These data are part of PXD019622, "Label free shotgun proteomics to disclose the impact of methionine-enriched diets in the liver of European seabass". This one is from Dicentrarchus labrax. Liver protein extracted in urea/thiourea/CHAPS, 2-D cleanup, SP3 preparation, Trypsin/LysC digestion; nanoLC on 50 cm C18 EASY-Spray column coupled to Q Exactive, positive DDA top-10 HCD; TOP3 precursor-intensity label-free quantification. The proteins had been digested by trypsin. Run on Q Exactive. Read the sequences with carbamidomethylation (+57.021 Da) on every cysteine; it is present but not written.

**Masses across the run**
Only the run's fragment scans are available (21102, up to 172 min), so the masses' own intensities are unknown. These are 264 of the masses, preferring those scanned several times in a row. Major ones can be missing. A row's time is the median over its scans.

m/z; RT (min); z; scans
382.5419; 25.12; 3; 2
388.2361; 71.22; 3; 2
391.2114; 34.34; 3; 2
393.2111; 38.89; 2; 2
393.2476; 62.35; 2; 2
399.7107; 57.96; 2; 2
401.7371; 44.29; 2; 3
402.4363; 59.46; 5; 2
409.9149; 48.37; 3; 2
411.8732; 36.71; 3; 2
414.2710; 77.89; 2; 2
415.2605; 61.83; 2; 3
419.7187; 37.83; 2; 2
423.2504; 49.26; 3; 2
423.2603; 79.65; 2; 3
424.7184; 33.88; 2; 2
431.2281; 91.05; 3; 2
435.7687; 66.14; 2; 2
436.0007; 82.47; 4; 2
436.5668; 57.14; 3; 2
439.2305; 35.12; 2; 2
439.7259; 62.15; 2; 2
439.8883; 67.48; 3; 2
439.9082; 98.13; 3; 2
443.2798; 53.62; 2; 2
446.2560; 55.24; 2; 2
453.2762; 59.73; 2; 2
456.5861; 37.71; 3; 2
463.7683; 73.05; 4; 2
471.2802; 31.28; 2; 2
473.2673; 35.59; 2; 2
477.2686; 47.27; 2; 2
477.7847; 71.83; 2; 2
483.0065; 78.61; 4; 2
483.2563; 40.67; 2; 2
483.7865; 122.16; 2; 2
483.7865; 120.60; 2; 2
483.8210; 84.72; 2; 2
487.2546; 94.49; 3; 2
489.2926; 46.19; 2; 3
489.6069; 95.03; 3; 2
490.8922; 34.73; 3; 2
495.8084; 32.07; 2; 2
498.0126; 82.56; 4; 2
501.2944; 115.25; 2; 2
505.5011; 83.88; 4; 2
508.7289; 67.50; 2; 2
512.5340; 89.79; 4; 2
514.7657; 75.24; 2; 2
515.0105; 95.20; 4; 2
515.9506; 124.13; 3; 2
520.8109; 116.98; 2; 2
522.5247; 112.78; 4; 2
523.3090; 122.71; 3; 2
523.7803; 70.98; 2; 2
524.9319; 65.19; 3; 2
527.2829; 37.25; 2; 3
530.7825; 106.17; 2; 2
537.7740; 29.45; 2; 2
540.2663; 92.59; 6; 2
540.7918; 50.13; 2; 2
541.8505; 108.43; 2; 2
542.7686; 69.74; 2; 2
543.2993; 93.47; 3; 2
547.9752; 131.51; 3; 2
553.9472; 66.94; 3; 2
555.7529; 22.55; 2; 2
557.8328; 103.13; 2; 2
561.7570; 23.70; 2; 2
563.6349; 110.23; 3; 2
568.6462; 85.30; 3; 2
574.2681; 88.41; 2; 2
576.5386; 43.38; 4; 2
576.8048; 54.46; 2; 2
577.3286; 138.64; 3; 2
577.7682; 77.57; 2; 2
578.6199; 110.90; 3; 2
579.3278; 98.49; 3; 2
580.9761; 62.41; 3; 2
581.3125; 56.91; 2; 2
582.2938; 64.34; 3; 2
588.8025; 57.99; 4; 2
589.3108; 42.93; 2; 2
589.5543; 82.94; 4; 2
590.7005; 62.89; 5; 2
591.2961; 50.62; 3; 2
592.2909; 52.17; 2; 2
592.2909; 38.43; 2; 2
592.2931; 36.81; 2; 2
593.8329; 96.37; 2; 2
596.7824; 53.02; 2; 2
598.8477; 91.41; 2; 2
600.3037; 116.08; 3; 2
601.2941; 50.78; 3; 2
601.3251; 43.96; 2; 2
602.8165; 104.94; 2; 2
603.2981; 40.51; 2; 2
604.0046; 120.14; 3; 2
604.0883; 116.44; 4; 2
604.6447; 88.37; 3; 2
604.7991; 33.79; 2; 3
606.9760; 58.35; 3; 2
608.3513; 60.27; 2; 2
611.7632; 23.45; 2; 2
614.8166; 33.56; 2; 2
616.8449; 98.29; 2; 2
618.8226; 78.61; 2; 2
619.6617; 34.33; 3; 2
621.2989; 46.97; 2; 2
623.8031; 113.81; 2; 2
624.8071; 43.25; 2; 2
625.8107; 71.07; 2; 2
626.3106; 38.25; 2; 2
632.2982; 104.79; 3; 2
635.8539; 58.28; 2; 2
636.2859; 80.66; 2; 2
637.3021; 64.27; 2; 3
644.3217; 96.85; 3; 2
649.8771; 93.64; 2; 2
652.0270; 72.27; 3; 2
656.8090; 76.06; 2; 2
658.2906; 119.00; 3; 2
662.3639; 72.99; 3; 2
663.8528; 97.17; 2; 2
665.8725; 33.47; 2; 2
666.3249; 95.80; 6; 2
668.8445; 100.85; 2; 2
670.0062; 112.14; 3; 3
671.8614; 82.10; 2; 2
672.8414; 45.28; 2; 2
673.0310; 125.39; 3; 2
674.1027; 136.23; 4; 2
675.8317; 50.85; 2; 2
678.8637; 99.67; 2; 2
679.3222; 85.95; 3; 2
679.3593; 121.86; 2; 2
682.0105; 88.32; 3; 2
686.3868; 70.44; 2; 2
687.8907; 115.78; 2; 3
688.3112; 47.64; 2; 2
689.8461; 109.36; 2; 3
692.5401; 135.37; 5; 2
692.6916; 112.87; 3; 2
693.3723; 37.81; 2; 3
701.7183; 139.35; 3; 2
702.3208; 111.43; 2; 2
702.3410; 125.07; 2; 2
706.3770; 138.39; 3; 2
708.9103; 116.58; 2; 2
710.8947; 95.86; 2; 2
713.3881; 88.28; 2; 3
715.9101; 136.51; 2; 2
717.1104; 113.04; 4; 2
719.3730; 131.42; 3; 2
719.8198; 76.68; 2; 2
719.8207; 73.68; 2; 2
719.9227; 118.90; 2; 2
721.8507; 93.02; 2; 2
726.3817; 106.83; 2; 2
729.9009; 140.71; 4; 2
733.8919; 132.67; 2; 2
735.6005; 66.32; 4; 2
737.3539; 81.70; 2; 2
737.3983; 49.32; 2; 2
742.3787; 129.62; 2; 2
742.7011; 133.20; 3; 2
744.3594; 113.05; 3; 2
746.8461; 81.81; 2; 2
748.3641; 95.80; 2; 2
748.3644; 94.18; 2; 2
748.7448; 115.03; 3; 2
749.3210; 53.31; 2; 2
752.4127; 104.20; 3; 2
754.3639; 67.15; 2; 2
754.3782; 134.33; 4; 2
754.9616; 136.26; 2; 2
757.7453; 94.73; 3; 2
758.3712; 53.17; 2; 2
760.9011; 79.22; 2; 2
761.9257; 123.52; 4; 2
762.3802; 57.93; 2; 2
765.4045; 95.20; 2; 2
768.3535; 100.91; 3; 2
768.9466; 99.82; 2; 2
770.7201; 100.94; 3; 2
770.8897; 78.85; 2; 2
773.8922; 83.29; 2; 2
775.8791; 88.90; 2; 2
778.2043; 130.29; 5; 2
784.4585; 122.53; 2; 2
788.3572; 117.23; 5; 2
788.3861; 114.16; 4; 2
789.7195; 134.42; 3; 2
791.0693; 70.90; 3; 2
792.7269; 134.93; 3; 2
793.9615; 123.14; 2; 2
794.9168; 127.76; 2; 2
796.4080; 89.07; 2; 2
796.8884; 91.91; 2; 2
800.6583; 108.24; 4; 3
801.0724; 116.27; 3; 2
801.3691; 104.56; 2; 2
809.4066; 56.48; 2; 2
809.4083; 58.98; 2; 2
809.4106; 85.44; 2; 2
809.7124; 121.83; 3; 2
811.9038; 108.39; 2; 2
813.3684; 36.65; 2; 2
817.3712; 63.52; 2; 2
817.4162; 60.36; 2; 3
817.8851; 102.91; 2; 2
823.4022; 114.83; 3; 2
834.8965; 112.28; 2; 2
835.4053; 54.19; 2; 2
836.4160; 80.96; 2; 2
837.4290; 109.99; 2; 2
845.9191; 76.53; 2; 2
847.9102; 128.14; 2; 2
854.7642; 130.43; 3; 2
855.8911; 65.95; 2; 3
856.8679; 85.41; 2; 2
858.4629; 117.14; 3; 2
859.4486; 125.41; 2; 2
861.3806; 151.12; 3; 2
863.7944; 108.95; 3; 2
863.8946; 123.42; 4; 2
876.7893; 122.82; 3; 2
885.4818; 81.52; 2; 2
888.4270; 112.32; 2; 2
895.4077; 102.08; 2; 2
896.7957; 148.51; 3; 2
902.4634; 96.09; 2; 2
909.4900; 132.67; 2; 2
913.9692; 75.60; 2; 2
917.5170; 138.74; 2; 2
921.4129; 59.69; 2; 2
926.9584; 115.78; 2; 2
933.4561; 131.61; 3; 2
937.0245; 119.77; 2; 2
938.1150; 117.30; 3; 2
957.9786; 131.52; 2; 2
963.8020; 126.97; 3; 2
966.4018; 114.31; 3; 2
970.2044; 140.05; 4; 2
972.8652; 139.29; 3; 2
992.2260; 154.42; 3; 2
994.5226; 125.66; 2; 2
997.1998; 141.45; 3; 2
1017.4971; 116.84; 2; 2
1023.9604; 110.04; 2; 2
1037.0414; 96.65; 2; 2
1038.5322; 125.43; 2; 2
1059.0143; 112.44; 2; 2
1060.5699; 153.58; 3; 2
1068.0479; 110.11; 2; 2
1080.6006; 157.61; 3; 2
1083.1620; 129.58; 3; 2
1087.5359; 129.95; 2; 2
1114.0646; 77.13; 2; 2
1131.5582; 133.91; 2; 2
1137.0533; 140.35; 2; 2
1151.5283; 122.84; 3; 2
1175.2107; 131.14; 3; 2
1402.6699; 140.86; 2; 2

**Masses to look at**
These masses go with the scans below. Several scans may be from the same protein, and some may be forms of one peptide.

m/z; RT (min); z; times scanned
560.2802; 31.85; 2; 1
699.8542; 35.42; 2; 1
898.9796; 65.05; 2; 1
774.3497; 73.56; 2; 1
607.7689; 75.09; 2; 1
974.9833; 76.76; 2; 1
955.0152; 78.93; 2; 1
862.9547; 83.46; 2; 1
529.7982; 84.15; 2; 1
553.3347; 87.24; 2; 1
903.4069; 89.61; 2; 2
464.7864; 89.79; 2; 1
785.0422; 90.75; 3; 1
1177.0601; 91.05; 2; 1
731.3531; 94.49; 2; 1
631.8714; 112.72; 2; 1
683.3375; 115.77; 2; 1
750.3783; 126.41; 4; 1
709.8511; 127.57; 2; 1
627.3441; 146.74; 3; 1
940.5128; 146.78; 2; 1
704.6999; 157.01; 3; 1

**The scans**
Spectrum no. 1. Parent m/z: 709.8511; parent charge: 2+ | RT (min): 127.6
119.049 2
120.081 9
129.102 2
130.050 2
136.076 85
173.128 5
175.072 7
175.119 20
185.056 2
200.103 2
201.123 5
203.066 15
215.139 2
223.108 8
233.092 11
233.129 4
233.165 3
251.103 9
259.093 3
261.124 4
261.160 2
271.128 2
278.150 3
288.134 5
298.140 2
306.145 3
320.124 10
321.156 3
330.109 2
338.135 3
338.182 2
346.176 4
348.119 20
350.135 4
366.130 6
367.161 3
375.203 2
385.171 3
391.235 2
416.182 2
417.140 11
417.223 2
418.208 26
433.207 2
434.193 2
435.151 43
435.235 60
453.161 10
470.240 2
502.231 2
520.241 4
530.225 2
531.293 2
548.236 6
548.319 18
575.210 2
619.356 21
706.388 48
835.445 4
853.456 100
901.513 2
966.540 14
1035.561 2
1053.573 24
Marked peaks: no assignments
Peptide: no peptide assigned

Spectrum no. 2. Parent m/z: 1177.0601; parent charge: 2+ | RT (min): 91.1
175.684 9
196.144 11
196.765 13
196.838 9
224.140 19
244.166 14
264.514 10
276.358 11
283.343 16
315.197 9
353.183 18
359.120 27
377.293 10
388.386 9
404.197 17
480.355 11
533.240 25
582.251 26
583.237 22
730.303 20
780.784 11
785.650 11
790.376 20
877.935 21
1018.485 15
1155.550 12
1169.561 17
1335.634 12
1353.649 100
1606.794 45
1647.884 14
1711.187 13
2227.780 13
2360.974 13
Marked peaks:
| m/z | ion |
|---|---|
| 244.166 | y(2) |
| 404.197 | y(3) |
| 533.240 | y(4) |
| 790.376 | y(7) |
| 1018.485 | y(9) |
| 1155.550 | y(10) |
| 1353.649 | y(12) |
| 1606.794 | y(15) |
| 1335.634 | b(12) |
| 224.140 | b(2)-H2O |
| 353.183 | b(3)-NH3 |
| 582.251 | b(5)-H2O |
| 583.237 | b(5)-NH3 |
| 730.303 | b(6)-NH3 |
| 359.120 | internal QDD |
Peptide: QIQDDFPGVPTHLDSAVECPK
Conf.: 90%

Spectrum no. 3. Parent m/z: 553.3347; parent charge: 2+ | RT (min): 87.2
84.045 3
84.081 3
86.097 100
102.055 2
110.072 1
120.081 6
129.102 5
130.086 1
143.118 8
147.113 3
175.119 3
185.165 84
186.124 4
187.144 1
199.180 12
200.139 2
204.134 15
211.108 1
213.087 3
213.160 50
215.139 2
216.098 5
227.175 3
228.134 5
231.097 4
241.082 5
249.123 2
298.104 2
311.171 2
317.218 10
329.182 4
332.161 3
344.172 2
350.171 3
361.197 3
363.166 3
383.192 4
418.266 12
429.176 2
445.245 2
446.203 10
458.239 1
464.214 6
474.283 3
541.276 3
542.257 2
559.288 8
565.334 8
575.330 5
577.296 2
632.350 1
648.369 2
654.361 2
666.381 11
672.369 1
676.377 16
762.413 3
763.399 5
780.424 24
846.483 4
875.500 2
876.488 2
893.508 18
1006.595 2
Marked peaks:
| m/z | ion |
|---|---|
| 147.113 | y(1) |
| 204.134 | y(2) |
| 317.218 | y(3) |
| 418.266 | y(4) |
| 565.334 | y(5) |
| 666.381 | y(6) |
| 780.424 | y(7) |
| 893.508 | y(8) |
| 1006.595 | y(9) |
| 213.160 | b(2) |
| 129.102 | y(1)-H2O |
| 130.086 | y(1)-NH3 |
| 186.124 | y(2)-H2O |
| 648.369 | y(6)-H2O |
| 762.413 | y(7)-H2O |
| 763.399 | y(7)-NH3 |
| 875.500 | y(8)-H2O |
| 876.488 | y(8)-NH3 |
| 185.165 | a(2) |
| 187.144 | internal TI-CO |
| 199.180 | internal LI-CO |
| 200.139 | internal IN-CO |
| 215.139 | internal TI |
| 216.098 | internal NT |
| 227.175 | internal LI |
| 228.134 | internal IN |
| 249.123 | internal TF |
| 311.171 | internal INT-H2O |
| 329.182 | internal INT |
| 332.161 | internal TFT-H2O |
| 350.171 | internal TFT |
| 363.166 | internal NTF |
| 464.214 | internal NTFT |
| 84.081 | imm(K-NH3) |
| 86.097 | imm(L/I) |
| 120.081 | imm(F) |
Peptide: VLINTFTIGK
Conf.: 99%

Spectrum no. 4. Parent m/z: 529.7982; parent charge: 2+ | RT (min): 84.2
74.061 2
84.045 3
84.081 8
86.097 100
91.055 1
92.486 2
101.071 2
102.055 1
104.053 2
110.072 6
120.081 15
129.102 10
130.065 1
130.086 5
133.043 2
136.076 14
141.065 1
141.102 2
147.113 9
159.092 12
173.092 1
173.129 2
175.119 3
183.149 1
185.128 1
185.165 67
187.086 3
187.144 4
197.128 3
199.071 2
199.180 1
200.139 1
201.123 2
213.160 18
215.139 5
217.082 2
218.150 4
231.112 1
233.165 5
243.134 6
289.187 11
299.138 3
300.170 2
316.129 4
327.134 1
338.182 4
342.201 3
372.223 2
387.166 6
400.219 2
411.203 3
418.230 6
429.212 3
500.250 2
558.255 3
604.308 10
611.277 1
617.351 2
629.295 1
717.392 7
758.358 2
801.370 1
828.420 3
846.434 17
Marked peaks:
| m/z | ion |
|---|---|
| 147.113 | y(1) |
| 218.150 | y(2) |
| 289.187 | y(3) |
| 418.230 | y(4) |
| 604.308 | y(5) |
| 717.392 | y(6) |
| 846.434 | y(7) |
| 213.160 | b(2) |
| 342.201 | b(3) |
| 129.102 | y(1)-H2O |
| 130.086 | y(1)-NH3 |
| 200.139 | y(2)-H2O |
| 201.123 | y(2)-NH3 |
| 400.219 | y(4)-H2O |
| 828.420 | y(7)-H2O |
| 185.165 | a(2) |
| 215.139 | internal IE-CO |
| 243.134 | internal IE |
| 300.170 | internal LW |
| 316.129 | internal WE |
| 387.166 | internal WEA |
| 411.203 | internal ELW-H2O |
| 429.212 | internal ELW |
| 500.250 | internal LWEA |
| 558.255 | internal ELWE |
| 84.045 | imm(E-H2O) |
| 84.081 | imm(K-NH3) |
| 86.097 | imm(L/I) |
| 102.055 | imm(E) |
| 159.092 | imm(W) |
Peptide: VIELWEAAK
Conf.: 99%

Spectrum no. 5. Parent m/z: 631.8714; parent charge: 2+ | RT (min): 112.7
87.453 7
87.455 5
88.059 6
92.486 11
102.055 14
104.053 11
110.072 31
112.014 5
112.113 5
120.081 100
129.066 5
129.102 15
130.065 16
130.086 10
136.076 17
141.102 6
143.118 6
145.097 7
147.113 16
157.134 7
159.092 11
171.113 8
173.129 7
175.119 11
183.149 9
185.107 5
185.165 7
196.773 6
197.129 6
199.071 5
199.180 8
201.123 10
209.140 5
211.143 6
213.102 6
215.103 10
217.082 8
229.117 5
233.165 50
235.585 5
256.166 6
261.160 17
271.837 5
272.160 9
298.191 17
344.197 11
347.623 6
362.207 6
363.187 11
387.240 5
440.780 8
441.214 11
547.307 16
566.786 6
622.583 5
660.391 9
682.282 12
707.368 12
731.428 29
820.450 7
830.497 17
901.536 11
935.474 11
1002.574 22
Marked peaks:
| m/z | ion |
|---|---|
| 147.113 | y(1) |
| 363.187 | y(3) |
| 547.307 | y(5) |
| 660.391 | y(6) |
| 731.428 | y(7) |
| 830.497 | y(8) |
| 901.536 | y(9) |
| 1002.574 | y(10) |
| 261.160 | b(2) |
| 362.207 | b(3) |
| 129.102 | y(1)-H2O |
| 130.086 | y(1)-NH3 |
| 344.197 | b(3)-H2O |
| 233.165 | a(2) |
| 143.118 | internal AV-CO |
| 171.113 | internal AV |
| 173.129 | internal LS-CO |
| 199.071 | internal SE-H2O |
| 201.123 | internal LS |
| 217.082 | internal SE |
| 256.166 | internal ALA |
| 272.160 | internal TAV |
| 102.055 | imm(E) |
| 120.081 | imm(F) |
Peptide: FLTAVALALSEK
Conf.: 99%

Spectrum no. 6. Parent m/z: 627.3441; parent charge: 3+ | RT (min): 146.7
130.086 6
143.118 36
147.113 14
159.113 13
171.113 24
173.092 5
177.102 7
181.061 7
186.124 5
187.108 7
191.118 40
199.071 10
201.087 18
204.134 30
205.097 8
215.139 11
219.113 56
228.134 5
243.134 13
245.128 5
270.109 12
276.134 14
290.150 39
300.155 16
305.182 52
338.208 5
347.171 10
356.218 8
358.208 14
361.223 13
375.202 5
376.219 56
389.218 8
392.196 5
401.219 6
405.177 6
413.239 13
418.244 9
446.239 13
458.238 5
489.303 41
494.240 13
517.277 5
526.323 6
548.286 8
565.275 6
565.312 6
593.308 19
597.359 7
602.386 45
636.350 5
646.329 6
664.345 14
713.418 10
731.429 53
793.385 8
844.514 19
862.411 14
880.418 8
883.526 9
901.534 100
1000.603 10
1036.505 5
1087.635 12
Marked peaks:
| m/z | ion |
|---|---|
| 147.113 | y(1) |
| 204.134 | y(2) |
| 305.182 | y(3) |
| 376.219 | y(4) |
| 489.303 | y(5) |
| 602.386 | y(6) |
| 731.429 | y(7) |
| 844.514 | y(8) |
| 901.534 | y(9) |
| 1000.603 | y(10) |
| 1087.635 | y(11) |
| 219.113 | b(2) |
| 290.150 | b(3) |
| 389.218 | b(4) |
| 446.239 | b(5) |
| 593.308 | b(6) |
| 664.345 | b(7) |
| 793.385 | b(8) |
| 880.418 | b(9) |
| 1036.505 | b(11) |
| 130.086 | y(1)-NH3 |
| 186.124 | y(2)-H2O |
| 187.108 | y(2)-NH3 |
| 358.208 | y(4)-H2O |
| 713.418 | y(7)-H2O |
| 883.526 | y(9)-H2O |
| 646.329 | b(7)-H2O |
| 862.411 | b(9)-H2O |
| 191.118 | a(2) |
| 361.223 | a(4) |
| 418.244 | a(5) |
| 565.312 | a(6) |
| 636.350 | a(7) |
| 143.118 | internal AV-CO |
| 171.113 | internal AV |
| 173.092 | internal AT |
| 177.102 | internal GF-CO |
| 201.087 | internal AE |
| 205.097 | internal GF |
| 215.139 | internal LE-CO |
| 228.134 | internal AVG |
| 243.134 | internal LE |
| 276.134 | internal GFA |
| 300.155 | internal GLE |
| 338.208 | internal LEL-H2O |
| 356.218 | internal LEL |
| 375.202 | internal AVGF |
| 405.177 | internal GFAE |
| 413.239 | internal GLEL |
Peptide: FAAVGFAESVGLELLATGK
Conf.: 99%

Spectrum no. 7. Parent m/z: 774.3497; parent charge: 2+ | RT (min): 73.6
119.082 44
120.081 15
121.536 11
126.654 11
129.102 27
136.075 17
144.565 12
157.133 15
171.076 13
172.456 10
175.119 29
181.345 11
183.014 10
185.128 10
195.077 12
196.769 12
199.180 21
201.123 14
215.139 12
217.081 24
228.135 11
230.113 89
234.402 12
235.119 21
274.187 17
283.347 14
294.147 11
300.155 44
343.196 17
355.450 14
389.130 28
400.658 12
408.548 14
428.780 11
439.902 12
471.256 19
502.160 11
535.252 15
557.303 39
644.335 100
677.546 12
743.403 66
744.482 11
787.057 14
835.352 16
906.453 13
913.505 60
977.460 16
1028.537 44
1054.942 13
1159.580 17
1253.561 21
Marked peaks:
| m/z | ion |
|---|---|
| 175.119 | y(1) |
| 274.187 | y(2) |
| 557.303 | y(5) |
| 644.335 | y(6) |
| 743.403 | y(7) |
| 913.505 | y(9) |
| 1028.537 | y(10) |
| 1159.580 | y(11) |
| 217.081 | b(2) |
| 389.130 | b(4) |
| 502.160 | b(5)-H2O |
Peptide: TDGDMDGLVSGPEVR
Conf.: 90%

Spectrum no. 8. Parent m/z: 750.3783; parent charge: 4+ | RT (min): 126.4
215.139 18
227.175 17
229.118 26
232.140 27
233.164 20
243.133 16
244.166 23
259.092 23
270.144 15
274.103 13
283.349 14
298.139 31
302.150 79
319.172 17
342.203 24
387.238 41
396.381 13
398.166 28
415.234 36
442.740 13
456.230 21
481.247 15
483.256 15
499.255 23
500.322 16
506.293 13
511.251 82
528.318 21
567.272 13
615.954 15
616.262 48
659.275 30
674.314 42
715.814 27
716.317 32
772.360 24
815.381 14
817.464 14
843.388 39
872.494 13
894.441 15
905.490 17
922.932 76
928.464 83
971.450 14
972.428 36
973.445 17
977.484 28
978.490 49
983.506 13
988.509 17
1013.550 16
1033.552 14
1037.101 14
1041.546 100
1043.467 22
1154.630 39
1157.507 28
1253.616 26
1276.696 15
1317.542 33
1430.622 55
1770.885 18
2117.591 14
Marked peaks:
| m/z | ion |
|---|---|
| 232.140 | y(2) |
| 319.172 | y(3) |
| 456.230 | y(4) |
| 616.262 | y(5) |
| 843.388 | y(7) |
| 972.428 | y(8) |
| 1043.467 | y(9) |
| 1157.507 | y(10) |
| 1317.542 | y(11) |
| 659.275 | y(11)++ |
| 1430.622 | y(12) |
| 715.814 | y(12)++ |
| 772.360 | y(13)++ |
| 922.932 | y(16)++ |
| 928.464 | b(8) |
| 1041.546 | b(9) |
| 1154.630 | b(10) |
| 302.150 | y(3)-NH3 |
| 1013.550 | a(9) |
| 215.139 | internal IE-CO |
| 227.175 | internal IL |
| 243.133 | internal IE |
| 259.092 | internal EE |
| 415.234 | internal LPGF |
| 528.318 | internal PGFIL |
| 716.317 | y(12)++ M+1 |
Peptide: LKGIEEEEILPGFILCNAENLCHSGR
Conf.: 99%

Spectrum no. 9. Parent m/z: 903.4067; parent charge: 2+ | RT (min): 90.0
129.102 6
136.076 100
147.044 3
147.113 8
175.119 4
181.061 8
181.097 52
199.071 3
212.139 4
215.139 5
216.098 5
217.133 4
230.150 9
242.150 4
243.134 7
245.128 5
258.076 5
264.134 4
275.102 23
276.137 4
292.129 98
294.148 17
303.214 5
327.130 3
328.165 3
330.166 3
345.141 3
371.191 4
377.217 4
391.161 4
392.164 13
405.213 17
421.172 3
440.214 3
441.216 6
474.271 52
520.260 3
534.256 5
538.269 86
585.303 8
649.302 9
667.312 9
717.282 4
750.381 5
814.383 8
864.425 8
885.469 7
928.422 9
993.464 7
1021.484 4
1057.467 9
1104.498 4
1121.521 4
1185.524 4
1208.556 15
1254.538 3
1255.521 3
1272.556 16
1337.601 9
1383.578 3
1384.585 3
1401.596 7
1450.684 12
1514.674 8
Marked peaks:
| m/z | ion |
|---|---|
| 147.113 | y(1) |
| 294.148 | y(2) |
| 441.216 | y(3) |
| 538.269 | y(4) |
| 667.312 | y(5) |
| 814.383 | y(6) |
| 928.422 | y(7) |
| 1057.467 | y(8) |
| 1185.524 | y(9) |
| 1272.556 | y(10) |
| 1401.596 | y(11) |
| 1514.674 | y(12) |
| 292.129 | b(2) |
| 405.213 | b(3) |
| 534.256 | b(4) |
| 129.102 | y(1)-H2O |
| 230.150 | y(2)-CH4SO |
| 276.137 | y(2)-H2O |
| 474.271 | y(4)-CH4SO |
| 520.260 | y(4)-H2O |
| 649.302 | y(5)-H2O |
| 750.381 | y(6)-CH4SO |
| 864.425 | y(7)-CH4SO |
| 993.464 | y(8)-CH4SO |
| 1121.521 | y(9)-CH4SO |
| 1208.556 | y(10)-CH4SO |
| 1254.538 | y(10)-H2O |
| 1255.521 | y(10)-NH3 |
| 1337.601 | y(11)-CH4SO |
| 1383.578 | y(11)-H2O |
| 1450.684 | y(12)-CH4SO |
| 275.102 | b(2)-NH3 |
| 264.134 | a(2) |
| 377.217 | a(3) |
| 215.139 | internal LE-CO |
| 216.098 | internal SQ |
| 217.133 | internal PF-CO |
| 242.150 | internal QL |
| 243.134 | internal LE |
| 245.128 | internal PF |
| 327.130 | internal ESQ-H2O |
| 330.166 | internal LES |
| 345.141 | internal ESQ |
| 371.191 | internal QLE |
| 391.161 | internal ENF |
| 392.164 | internal PFM[Oxidation] |
| 136.076 | imm(Y) |
| 1384.585 | y(11)-H2O M+1 |
Peptide: YQLESQENFEPFM[Oxidation]K
Conf.: 99%

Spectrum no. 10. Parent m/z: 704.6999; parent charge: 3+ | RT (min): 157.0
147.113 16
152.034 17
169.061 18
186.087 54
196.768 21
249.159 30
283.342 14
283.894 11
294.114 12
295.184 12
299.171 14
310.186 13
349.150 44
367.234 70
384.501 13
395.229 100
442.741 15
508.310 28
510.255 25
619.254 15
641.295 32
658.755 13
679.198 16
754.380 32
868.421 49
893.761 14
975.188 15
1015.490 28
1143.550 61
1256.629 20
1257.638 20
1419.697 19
Marked peaks:
| m/z | ion |
|---|---|
| 147.113 | y(1) |
| 510.255 | y(4) |
| 641.295 | y(5) |
| 754.380 | y(6) |
| 868.421 | y(7) |
| 1015.490 | y(8) |
| 1143.550 | y(10) |
| 1256.629 | y(11) |
| 1419.697 | y(12) |
| 169.061 | b(2) |
| 395.229 | b(4) |
| 508.310 | b(5) |
| 152.034 | b(2)-NH3 |
| 367.234 | a(4) |
| 186.087 | internal GQ |
| 299.171 | internal LGQ |
| 349.150 | internal GQY |
| 1257.638 | y(11) M+1 |
Peptide: [Gln->pyro-Glu]-QGILLGQYLGAFNLMDTFK
Conf.: 99%

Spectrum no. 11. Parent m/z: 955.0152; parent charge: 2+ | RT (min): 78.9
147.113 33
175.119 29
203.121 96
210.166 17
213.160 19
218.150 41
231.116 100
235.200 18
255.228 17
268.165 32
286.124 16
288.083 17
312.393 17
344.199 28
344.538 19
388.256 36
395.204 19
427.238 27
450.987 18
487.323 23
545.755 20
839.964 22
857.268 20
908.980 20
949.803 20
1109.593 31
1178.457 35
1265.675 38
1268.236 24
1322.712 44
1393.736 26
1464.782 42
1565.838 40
Marked peaks:
| m/z | ion |
|---|---|
| 147.113 | y(1) |
| 218.150 | y(2) |
| 388.256 | y(4) |
| 487.323 | y(5) |
| 1109.593 | y(10) |
| 1265.675 | y(12) |
| 1322.712 | y(13) |
| 1393.736 | y(14) |
| 1464.782 | y(15) |
| 1565.838 | y(16) |
| 839.964 | y(17)++ |
| 231.116 | b(2) |
| 344.199 | b(3) |
| 427.238 | b(4)-H2O |
| 203.121 | a(2) |
| 213.160 | internal VL |
Peptide: MVLTAAGGVNHEELVGLAK
Conf.: 99%

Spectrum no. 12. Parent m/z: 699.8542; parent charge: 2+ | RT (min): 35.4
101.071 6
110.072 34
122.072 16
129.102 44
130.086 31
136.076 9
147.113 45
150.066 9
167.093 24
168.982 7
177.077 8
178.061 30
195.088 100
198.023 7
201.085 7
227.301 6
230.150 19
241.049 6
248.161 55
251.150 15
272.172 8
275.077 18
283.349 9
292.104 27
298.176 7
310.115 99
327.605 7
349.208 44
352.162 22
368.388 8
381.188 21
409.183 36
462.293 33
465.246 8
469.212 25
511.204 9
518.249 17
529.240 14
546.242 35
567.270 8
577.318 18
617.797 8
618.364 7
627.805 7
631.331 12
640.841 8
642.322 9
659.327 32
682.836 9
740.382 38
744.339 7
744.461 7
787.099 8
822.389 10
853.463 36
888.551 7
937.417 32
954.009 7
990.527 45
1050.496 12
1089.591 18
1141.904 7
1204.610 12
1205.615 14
Marked peaks:
| m/z | ion |
|---|---|
| 147.113 | y(1) |
| 248.161 | y(2) |
| 349.208 | y(3) |
| 462.293 | y(4) |
| 577.318 | y(5) |
| 740.382 | y(6) |
| 853.463 | y(7) |
| 990.527 | y(8) |
| 1089.591 | y(9) |
| 1204.610 | y(10) |
| 195.088 | b(2) |
| 310.115 | b(3) |
| 409.183 | b(4) |
| 546.242 | b(5) |
| 659.327 | b(6) |
| 822.389 | b(7) |
| 937.417 | b(8) |
| 469.212 | b(8)++ |
| 1050.496 | b(9) |
| 129.102 | y(1)-H2O |
| 130.086 | y(1)-NH3 |
| 230.150 | y(2)-H2O |
| 177.077 | b(2)-H2O |
| 292.104 | b(3)-H2O |
| 567.270 | b(10)-H2O++ |
| 617.797 | b(11)-H2O++ |
| 167.093 | a(2) |
| 381.188 | a(4) |
| 518.249 | a(5) |
| 631.331 | a(6) |
| 251.150 | internal HL |
| 352.162 | internal HDV |
| 465.246 | internal DVHL |
| 529.240 | internal HLYD |
| 110.072 | imm(H) |
| 136.076 | imm(Y) |
| 1205.615 | y(10) M+1 |
Peptide: GHDVHLYDITTK
Conf.: 99%

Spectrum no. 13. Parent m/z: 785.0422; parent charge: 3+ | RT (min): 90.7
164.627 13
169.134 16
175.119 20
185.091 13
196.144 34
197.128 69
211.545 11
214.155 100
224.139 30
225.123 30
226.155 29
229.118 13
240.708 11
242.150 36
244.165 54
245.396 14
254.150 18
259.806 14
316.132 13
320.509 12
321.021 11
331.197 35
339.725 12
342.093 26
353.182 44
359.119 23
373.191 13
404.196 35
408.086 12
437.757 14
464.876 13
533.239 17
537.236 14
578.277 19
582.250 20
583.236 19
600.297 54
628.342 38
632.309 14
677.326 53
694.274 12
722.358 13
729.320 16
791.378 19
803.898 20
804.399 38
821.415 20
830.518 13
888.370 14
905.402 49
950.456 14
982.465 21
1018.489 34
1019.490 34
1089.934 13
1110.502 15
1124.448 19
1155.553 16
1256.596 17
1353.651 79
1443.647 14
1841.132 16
Same neutral mass as scan 2, at another charge and at about the same time. Shared peaks include scan 2's y(2), y(3), y(4), y(9), y(10) and y(12).
Marked peaks:
| m/z | ion |
|---|---|
| 244.165 | y(2) |
| 404.196 | y(3) |
| 533.239 | y(4) |
| 632.309 | y(5) |
| 905.402 | y(8) |
| 1018.489 | y(9) |
| 1155.553 | y(10) |
| 578.277 | y(10)++ |
| 1256.596 | y(11) |
| 1353.651 | y(12) |
| 677.326 | y(12)++ |
| 803.898 | y(15)++ |
| 242.150 | b(2) |
| 226.155 | y(2)-H2O |
| 888.370 | y(8)-NH3 |
| 224.139 | b(2)-H2O |
| 225.123 | b(2)-NH3 |
| 353.182 | b(3)-NH3 |
| 582.250 | b(5)-H2O |
| 583.236 | b(5)-NH3 |
| 729.320 | b(6)-H2O |
| 982.465 | b(9)-H2O |
| 214.155 | a(2) |
| 169.134 | internal VP-CO |
| 197.128 | internal VP |
| 229.118 | internal LD |
| 254.150 | internal PGV |
| 359.119 | internal QDD |
| 1019.490 | y(9) M+1 |
Peptide: QIQDDFPGVPTHLDSAVECPK
Conf.: 99%

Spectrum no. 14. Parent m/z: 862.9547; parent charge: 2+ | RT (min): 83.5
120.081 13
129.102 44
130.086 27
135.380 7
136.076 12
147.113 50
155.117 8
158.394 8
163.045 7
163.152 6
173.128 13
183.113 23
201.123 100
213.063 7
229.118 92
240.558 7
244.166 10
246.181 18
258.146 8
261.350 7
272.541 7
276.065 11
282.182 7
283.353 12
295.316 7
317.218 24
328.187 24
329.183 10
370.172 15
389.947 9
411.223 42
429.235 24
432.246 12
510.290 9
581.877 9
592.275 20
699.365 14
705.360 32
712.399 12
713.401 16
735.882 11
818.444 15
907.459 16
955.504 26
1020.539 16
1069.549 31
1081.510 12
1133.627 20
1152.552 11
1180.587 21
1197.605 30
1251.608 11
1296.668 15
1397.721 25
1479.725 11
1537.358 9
Marked peaks:
| m/z | ion |
|---|---|
| 147.113 | y(1) |
| 246.181 | y(2) |
| 317.218 | y(3) |
| 432.246 | y(4) |
| 592.275 | y(5) |
| 705.360 | y(6) |
| 818.444 | y(7) |
| 955.504 | y(8) |
| 1069.549 | y(9) |
| 1197.605 | y(10) |
| 1296.668 | y(11) |
| 1397.721 | y(12) |
| 699.365 | y(12)++ |
| 229.118 | b(2) |
| 328.187 | b(3) |
| 429.235 | b(4) |
| 907.459 | b(8) |
| 1020.539 | b(9) |
| 1133.627 | b(10) |
| 1479.725 | b(13) |
| 129.102 | y(1)-H2O |
| 130.086 | y(1)-NH3 |
| 1180.587 | y(10)-NH3 |
| 411.223 | b(4)-H2O |
| 510.290 | b(5)-H2O |
| 201.123 | a(2) |
| 276.065 | internal CD |
| 329.183 | internal TVQ |
Peptide: DLVTVQNHIICDAVK
Conf.: 75%

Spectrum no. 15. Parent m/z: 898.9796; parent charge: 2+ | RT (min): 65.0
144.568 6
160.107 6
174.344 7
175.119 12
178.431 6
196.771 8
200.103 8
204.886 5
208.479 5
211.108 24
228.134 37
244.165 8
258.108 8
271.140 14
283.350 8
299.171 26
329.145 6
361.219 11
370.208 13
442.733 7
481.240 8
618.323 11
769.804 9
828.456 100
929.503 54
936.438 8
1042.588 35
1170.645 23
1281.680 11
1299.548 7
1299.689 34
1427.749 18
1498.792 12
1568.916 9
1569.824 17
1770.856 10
Marked peaks:
| m/z | ion |
|---|---|
| 175.119 | y(1) |
| 361.219 | y(3) |
| 618.323 | y(5) |
| 828.456 | y(7) |
| 929.503 | y(8) |
| 1042.588 | y(9) |
| 1170.645 | y(10) |
| 1299.689 | y(11) |
| 1427.749 | y(12) |
| 1498.792 | y(13) |
| 1569.824 | y(14) |
| 228.134 | b(2) |
| 299.171 | b(3) |
| 370.208 | b(4) |
| 1281.680 | y(11)-H2O |
| 211.108 | b(2)-NH3 |
| 481.240 | b(5)-NH3 |
| 200.103 | internal QA |
| 258.108 | internal QE |
| 271.140 | internal QAA |
| 329.145 | internal AQE |
Peptide: VQAAQEQLTPLQESVR
Conf.: 99%

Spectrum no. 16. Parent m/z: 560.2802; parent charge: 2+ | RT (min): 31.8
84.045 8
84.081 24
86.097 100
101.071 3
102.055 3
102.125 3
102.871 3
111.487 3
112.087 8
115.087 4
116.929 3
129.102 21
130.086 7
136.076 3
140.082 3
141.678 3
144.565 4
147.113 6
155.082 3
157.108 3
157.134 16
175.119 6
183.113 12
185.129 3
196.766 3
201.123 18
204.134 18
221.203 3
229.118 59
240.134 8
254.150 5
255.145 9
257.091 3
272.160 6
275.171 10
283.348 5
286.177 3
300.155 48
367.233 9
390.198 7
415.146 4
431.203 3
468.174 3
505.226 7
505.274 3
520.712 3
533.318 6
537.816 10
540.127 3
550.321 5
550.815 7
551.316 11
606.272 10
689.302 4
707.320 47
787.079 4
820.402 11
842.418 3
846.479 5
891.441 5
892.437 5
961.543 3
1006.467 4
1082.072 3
Marked peaks:
| m/z | ion |
|---|---|
| 147.113 | y(1) |
| 204.134 | y(2) |
| 275.171 | y(3) |
| 390.198 | y(4) |
| 505.226 | y(5) |
| 606.272 | y(6) |
| 707.320 | y(7) |
| 820.402 | y(8) |
| 891.441 | y(9) |
| 1006.467 | y(10) |
| 229.118 | b(2) |
| 300.155 | b(3) |
| 129.102 | y(1)-H2O |
| 130.086 | y(1)-NH3 |
| 201.123 | a(2) |
| 272.160 | a(3) |
| 157.134 | internal AI-CO |
| 185.129 | internal AI |
| 286.177 | internal AIT |
| 84.081 | imm(K-NH3) |
| 86.097 | imm(L/I) |
| 892.437 | y(9) M+1 |
Peptide: IDAITTDDAGK
Conf.: 99%

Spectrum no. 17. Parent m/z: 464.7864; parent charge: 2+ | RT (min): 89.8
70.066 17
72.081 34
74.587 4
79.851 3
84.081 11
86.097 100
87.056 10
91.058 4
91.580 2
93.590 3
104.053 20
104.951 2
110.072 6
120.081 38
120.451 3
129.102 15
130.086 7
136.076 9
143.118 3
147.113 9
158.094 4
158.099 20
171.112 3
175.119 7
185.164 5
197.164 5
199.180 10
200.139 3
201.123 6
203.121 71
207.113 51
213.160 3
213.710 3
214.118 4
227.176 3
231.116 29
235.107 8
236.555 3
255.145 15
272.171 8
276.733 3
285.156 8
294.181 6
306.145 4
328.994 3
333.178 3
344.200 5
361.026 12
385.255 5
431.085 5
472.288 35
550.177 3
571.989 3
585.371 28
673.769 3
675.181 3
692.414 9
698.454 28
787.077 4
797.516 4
Marked peaks:
| m/z | ion |
|---|---|
| 175.119 | y(1) |
| 272.171 | y(2) |
| 385.255 | y(3) |
| 585.371 | y(5) |
| 213.160 | b(2) |
| 344.200 | b(3) |
| 158.094 | y(1)-NH3 |
| 255.145 | y(2)-NH3 |
| 185.164 | a(2) |
| 70.066 | imm(P) |
| 72.081 | imm(V) |
| 86.097 | imm(L/I) |
| 104.053 | imm(M) |
Peptide: LVMSILPR
Conf.: 95%

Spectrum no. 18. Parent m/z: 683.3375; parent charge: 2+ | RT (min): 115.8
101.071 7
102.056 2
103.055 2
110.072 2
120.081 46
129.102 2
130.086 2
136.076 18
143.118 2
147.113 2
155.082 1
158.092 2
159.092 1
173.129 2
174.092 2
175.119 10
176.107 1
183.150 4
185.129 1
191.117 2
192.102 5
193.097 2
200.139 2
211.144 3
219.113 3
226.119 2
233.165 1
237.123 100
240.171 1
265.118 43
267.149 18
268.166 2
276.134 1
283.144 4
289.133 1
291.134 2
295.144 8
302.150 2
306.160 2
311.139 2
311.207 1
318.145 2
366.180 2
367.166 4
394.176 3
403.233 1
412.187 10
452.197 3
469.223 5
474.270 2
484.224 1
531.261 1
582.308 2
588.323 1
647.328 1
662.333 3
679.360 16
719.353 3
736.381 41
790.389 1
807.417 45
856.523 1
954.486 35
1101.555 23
Marked peaks:
| m/z | ion |
|---|---|
| 175.119 | y(1) |
| 306.160 | y(2) |
| 469.223 | y(3) |
| 582.308 | y(4) |
| 679.360 | y(5) |
| 736.381 | y(6) |
| 807.417 | y(7) |
| 954.486 | y(8) |
| 1101.555 | y(9) |
| 265.118 | b(2) |
| 412.187 | b(3) |
| 158.092 | y(1)-NH3 |
| 289.133 | y(2)-NH3 |
| 452.197 | y(3)-NH3 |
| 662.333 | y(5)-NH3 |
| 719.353 | y(6)-NH3 |
| 790.389 | y(7)-NH3 |
| 394.176 | b(3)-H2O |
| 237.123 | a(2) |
| 155.082 | internal GP |
| 183.150 | internal PI-CO |
| 191.117 | internal FA-CO |
| 211.144 | internal PI |
| 219.113 | internal FA |
| 226.119 | internal AGP |
| 267.149 | internal FF-CO |
| 268.166 | internal GPI |
| 276.134 | internal FAG |
| 283.144 | internal YF-CO |
| 295.144 | internal FF |
| 311.139 | internal YF |
| 366.180 | internal FFA |
| 120.081 | imm(F) |
| 136.076 | imm(Y) |
Peptide: TYFFAGPIYMR
Conf.: 99%

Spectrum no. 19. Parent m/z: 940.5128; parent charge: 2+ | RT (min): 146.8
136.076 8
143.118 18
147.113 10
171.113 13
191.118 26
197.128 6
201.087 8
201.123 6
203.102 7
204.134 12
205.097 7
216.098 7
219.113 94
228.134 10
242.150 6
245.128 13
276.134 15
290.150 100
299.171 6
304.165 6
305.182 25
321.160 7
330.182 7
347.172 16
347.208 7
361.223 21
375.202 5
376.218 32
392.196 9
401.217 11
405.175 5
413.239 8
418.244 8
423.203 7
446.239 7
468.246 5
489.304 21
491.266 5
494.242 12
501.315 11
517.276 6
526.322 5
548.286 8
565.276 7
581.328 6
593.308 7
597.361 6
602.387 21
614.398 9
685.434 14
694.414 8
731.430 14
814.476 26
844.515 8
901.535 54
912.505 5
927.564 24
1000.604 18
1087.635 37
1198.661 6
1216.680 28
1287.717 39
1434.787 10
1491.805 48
The same neutral mass as scan 6, in a different charge state and at about the same time. Recurring here: that scan's y(4), y(5), y(6), y(7), y(8), y(9), y(10) and y(11).
Marked peaks:
| m/z | ion |
|---|---|
| 147.113 | y(1) |
| 204.134 | y(2) |
| 305.182 | y(3) |
| 376.218 | y(4) |
| 489.304 | y(5) |
| 602.387 | y(6) |
| 731.430 | y(7) |
| 844.515 | y(8) |
| 901.535 | y(9) |
| 1000.604 | y(10) |
| 1087.635 | y(11) |
| 1216.680 | y(12) |
| 1287.717 | y(13) |
| 1434.787 | y(14) |
| 1491.805 | y(15) |
| 219.113 | b(2) |
| 290.150 | b(3) |
| 446.239 | b(5) |
| 593.308 | b(6) |
| 1198.661 | y(12)-H2O |
| 191.118 | a(2) |
| 418.244 | a(5) |
| 143.118 | internal AV-CO |
| 171.113 | internal AV |
| 201.087 | internal AE |
| 205.097 | internal GF |
| 228.134 | internal AVG |
| 242.150 | internal AAV |
| 276.134 | internal GFA |
| 299.171 | internal AAVG |
| 304.165 | internal VGF |
| 375.202 | internal AVGF |
| 405.175 | internal GFAE |
| 413.239 | internal GLEL |
Peptide: FAAVGFAESVGLELLATGK
Conf.: 99%

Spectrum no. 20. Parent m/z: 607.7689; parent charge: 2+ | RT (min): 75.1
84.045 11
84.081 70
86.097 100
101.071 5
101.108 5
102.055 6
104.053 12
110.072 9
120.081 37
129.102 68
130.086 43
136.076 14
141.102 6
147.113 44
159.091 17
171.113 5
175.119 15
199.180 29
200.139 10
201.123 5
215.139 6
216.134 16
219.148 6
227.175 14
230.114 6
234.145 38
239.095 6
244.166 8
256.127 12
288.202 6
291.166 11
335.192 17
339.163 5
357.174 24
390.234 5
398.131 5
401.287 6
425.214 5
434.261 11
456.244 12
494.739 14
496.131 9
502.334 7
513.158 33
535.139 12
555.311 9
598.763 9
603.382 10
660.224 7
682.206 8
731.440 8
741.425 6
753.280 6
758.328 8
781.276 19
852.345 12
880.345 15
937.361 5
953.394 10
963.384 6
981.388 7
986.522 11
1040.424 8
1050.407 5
Marked peaks: no assignments
Peptide: unassigned

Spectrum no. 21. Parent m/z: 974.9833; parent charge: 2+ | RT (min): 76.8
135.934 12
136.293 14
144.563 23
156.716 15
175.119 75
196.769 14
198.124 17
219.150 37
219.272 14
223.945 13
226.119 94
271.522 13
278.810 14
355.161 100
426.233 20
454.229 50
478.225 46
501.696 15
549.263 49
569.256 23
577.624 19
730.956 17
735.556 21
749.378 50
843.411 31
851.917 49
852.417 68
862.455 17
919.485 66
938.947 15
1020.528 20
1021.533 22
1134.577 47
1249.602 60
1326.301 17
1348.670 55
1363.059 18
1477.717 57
Marked peaks:
| m/z | ion |
|---|---|
| 175.119 | y(1) |
| 478.225 | y(4) |
| 549.263 | y(5) |
| 749.378 | y(7) |
| 862.455 | y(8) |
| 919.485 | y(9) |
| 1020.528 | y(10) |
| 1134.577 | y(11) |
| 1249.602 | y(12) |
| 1348.670 | y(13) |
| 1477.717 | y(14) |
| 851.917 | y(16)++ |
| 843.411 | y(16)-NH3++ |
| 219.150 | a(2) |
| 198.124 | internal PQ-CO |
| 226.119 | internal PQ |
| 355.161 | internal PQE |
| 454.229 | internal VPQE |
| 569.256 | internal PQEVD |
| 852.417 | y(16)++ M+1 |
| 1021.533 | y(10) M+1 |
Peptide: FVPQEVDNTGITVASTDR
Conf.: 99%

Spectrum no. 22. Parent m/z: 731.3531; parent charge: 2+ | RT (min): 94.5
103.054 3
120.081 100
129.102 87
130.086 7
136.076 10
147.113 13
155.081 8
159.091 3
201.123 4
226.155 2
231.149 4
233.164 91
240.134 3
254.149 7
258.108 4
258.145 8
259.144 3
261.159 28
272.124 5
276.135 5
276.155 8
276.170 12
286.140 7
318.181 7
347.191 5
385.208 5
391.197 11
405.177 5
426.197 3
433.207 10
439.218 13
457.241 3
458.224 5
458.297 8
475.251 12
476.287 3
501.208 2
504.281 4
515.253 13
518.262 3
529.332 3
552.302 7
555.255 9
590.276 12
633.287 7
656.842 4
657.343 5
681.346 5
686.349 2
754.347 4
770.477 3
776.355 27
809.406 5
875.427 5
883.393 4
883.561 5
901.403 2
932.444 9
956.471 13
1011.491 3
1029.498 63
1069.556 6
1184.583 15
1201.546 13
Marked peaks:
| m/z | ion |
|---|---|
| 147.113 | y(1) |
| 276.155 | y(2) |
| 347.191 | y(3) |
| 475.251 | y(4) |
| 590.276 | y(5) |
| 776.355 | y(6) |
| 875.427 | y(7) |
| 932.444 | y(8) |
| 1029.498 | y(9) |
| 515.253 | y(9)++ |
| 1201.546 | y(11) |
| 261.159 | b(2) |
| 318.181 | b(3) |
| 433.207 | b(4) |
| 686.349 | b(7) |
| 129.102 | y(1)-H2O |
| 130.086 | y(1)-NH3 |
| 258.145 | y(2)-H2O |
| 457.241 | y(4)-H2O |
| 458.224 | y(4)-NH3 |
| 1011.491 | y(9)-H2O |
| 233.164 | a(2) |
| 155.081 | internal PG |
| 254.149 | internal PGV |
| 286.140 | internal LGD |
| 501.208 | internal WDQA |
| 555.255 | internal PGVWD |
| 120.081 | imm(F) |
| 159.091 | imm(W) |
Peptide: FLGDPGVWDQAEK
Conf.: 99%

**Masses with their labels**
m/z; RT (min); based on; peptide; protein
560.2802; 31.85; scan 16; IDAITTDDAGK; hpxb
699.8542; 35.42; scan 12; GHDVHLYDITTK; hpxb
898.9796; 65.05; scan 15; VQAAQEQLTPLQESVR; Epidermal growth factor receptor pathway substrate 15 (A0A8C4IVS3)
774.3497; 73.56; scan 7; TDGDMDGLVSGPEVR; Epidermal growth factor receptor pathway substrate 15 (A0A8C4IVS3)
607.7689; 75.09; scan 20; not assigned; -
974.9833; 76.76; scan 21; FVPQEVDNTGITVASTDR; zc3h15
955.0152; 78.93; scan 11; MVLTAAGGVNHEELVGLAK; QCR1
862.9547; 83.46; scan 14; DLVTVQNHIICDAVK (uncertain); -
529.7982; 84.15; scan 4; VIELWEAAK; Low density lipoprotein receptor-related protein associated protein 1 (A0A8C4ERB4)
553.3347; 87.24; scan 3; VLINTFTIGK; Fatty acid-binding protein, liver (A0A8P4KIZ9)
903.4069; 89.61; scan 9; YQLESQENFEPFM[Oxidation]K; Fatty acid-binding protein, liver (A0A8P4KIZ9)
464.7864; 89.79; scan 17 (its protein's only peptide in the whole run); LVMSILPR; Adenylate cyclase type 8 (A0A8C4F191) (rests on one peptide)
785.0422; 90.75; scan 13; QIQDDFPGVPTHLDSAVECPK; hpxb
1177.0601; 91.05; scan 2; QIQDDFPGVPTHLDSAVECPK; hpxb
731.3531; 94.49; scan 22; FLGDPGVWDQAEK; threonine--tRNA ligase (A0A8C4H8M9)
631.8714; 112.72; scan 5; FLTAVALALSEK; LA-Hbalpha1 (A0A1L6UZZ9)
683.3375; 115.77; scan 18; TYFFAGPIYMR; hpxb
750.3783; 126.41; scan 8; LKGIEEEEILPGFILCNAENLCHSGR; gspt1l
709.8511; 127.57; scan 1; not assigned; -
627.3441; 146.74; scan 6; FAAVGFAESVGLELLATGK; Epidermal retinal dehydrogenase 2 (A0A8P4K722)
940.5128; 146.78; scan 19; FAAVGFAESVGLELLATGK; Epidermal retinal dehydrogenase 2 (A0A8P4K722)
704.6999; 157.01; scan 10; [Gln->pyro-Glu]-QGILLGQYLGAFNLMDTFK; Epidermal retinal dehydrogenase 2 (A0A8P4K722)

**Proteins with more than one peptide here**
- Scans 2, 12, 13, 16 and 18: 4 peptides of Hemopexin (hpxb, A0A8C4HWD1). These scans cover residues 147-167, 180-191 and 266-287 of its 449 residues.
- Scans 3 and 9: 2 peptides of Fatty acid-binding protein, liver (LOC127376399, A0A8P4KIZ9). These scans cover residues 7-20 and 58-67 of its 127 residues.
- Scans 6, 10 and 19: 2 peptides of Epidermal retinal dehydrogenase 2 (LOC127370060, A0A8P4K722). These scans cover residues 191-209 and 281-299 of its 306 residues.
- Scans 7 and 15: 2 peptides of Epidermal growth factor receptor pathway substrate 15 (A0A8C4IVS3). These scans cover residues 269-283 and 501-516 of its 1034 residues.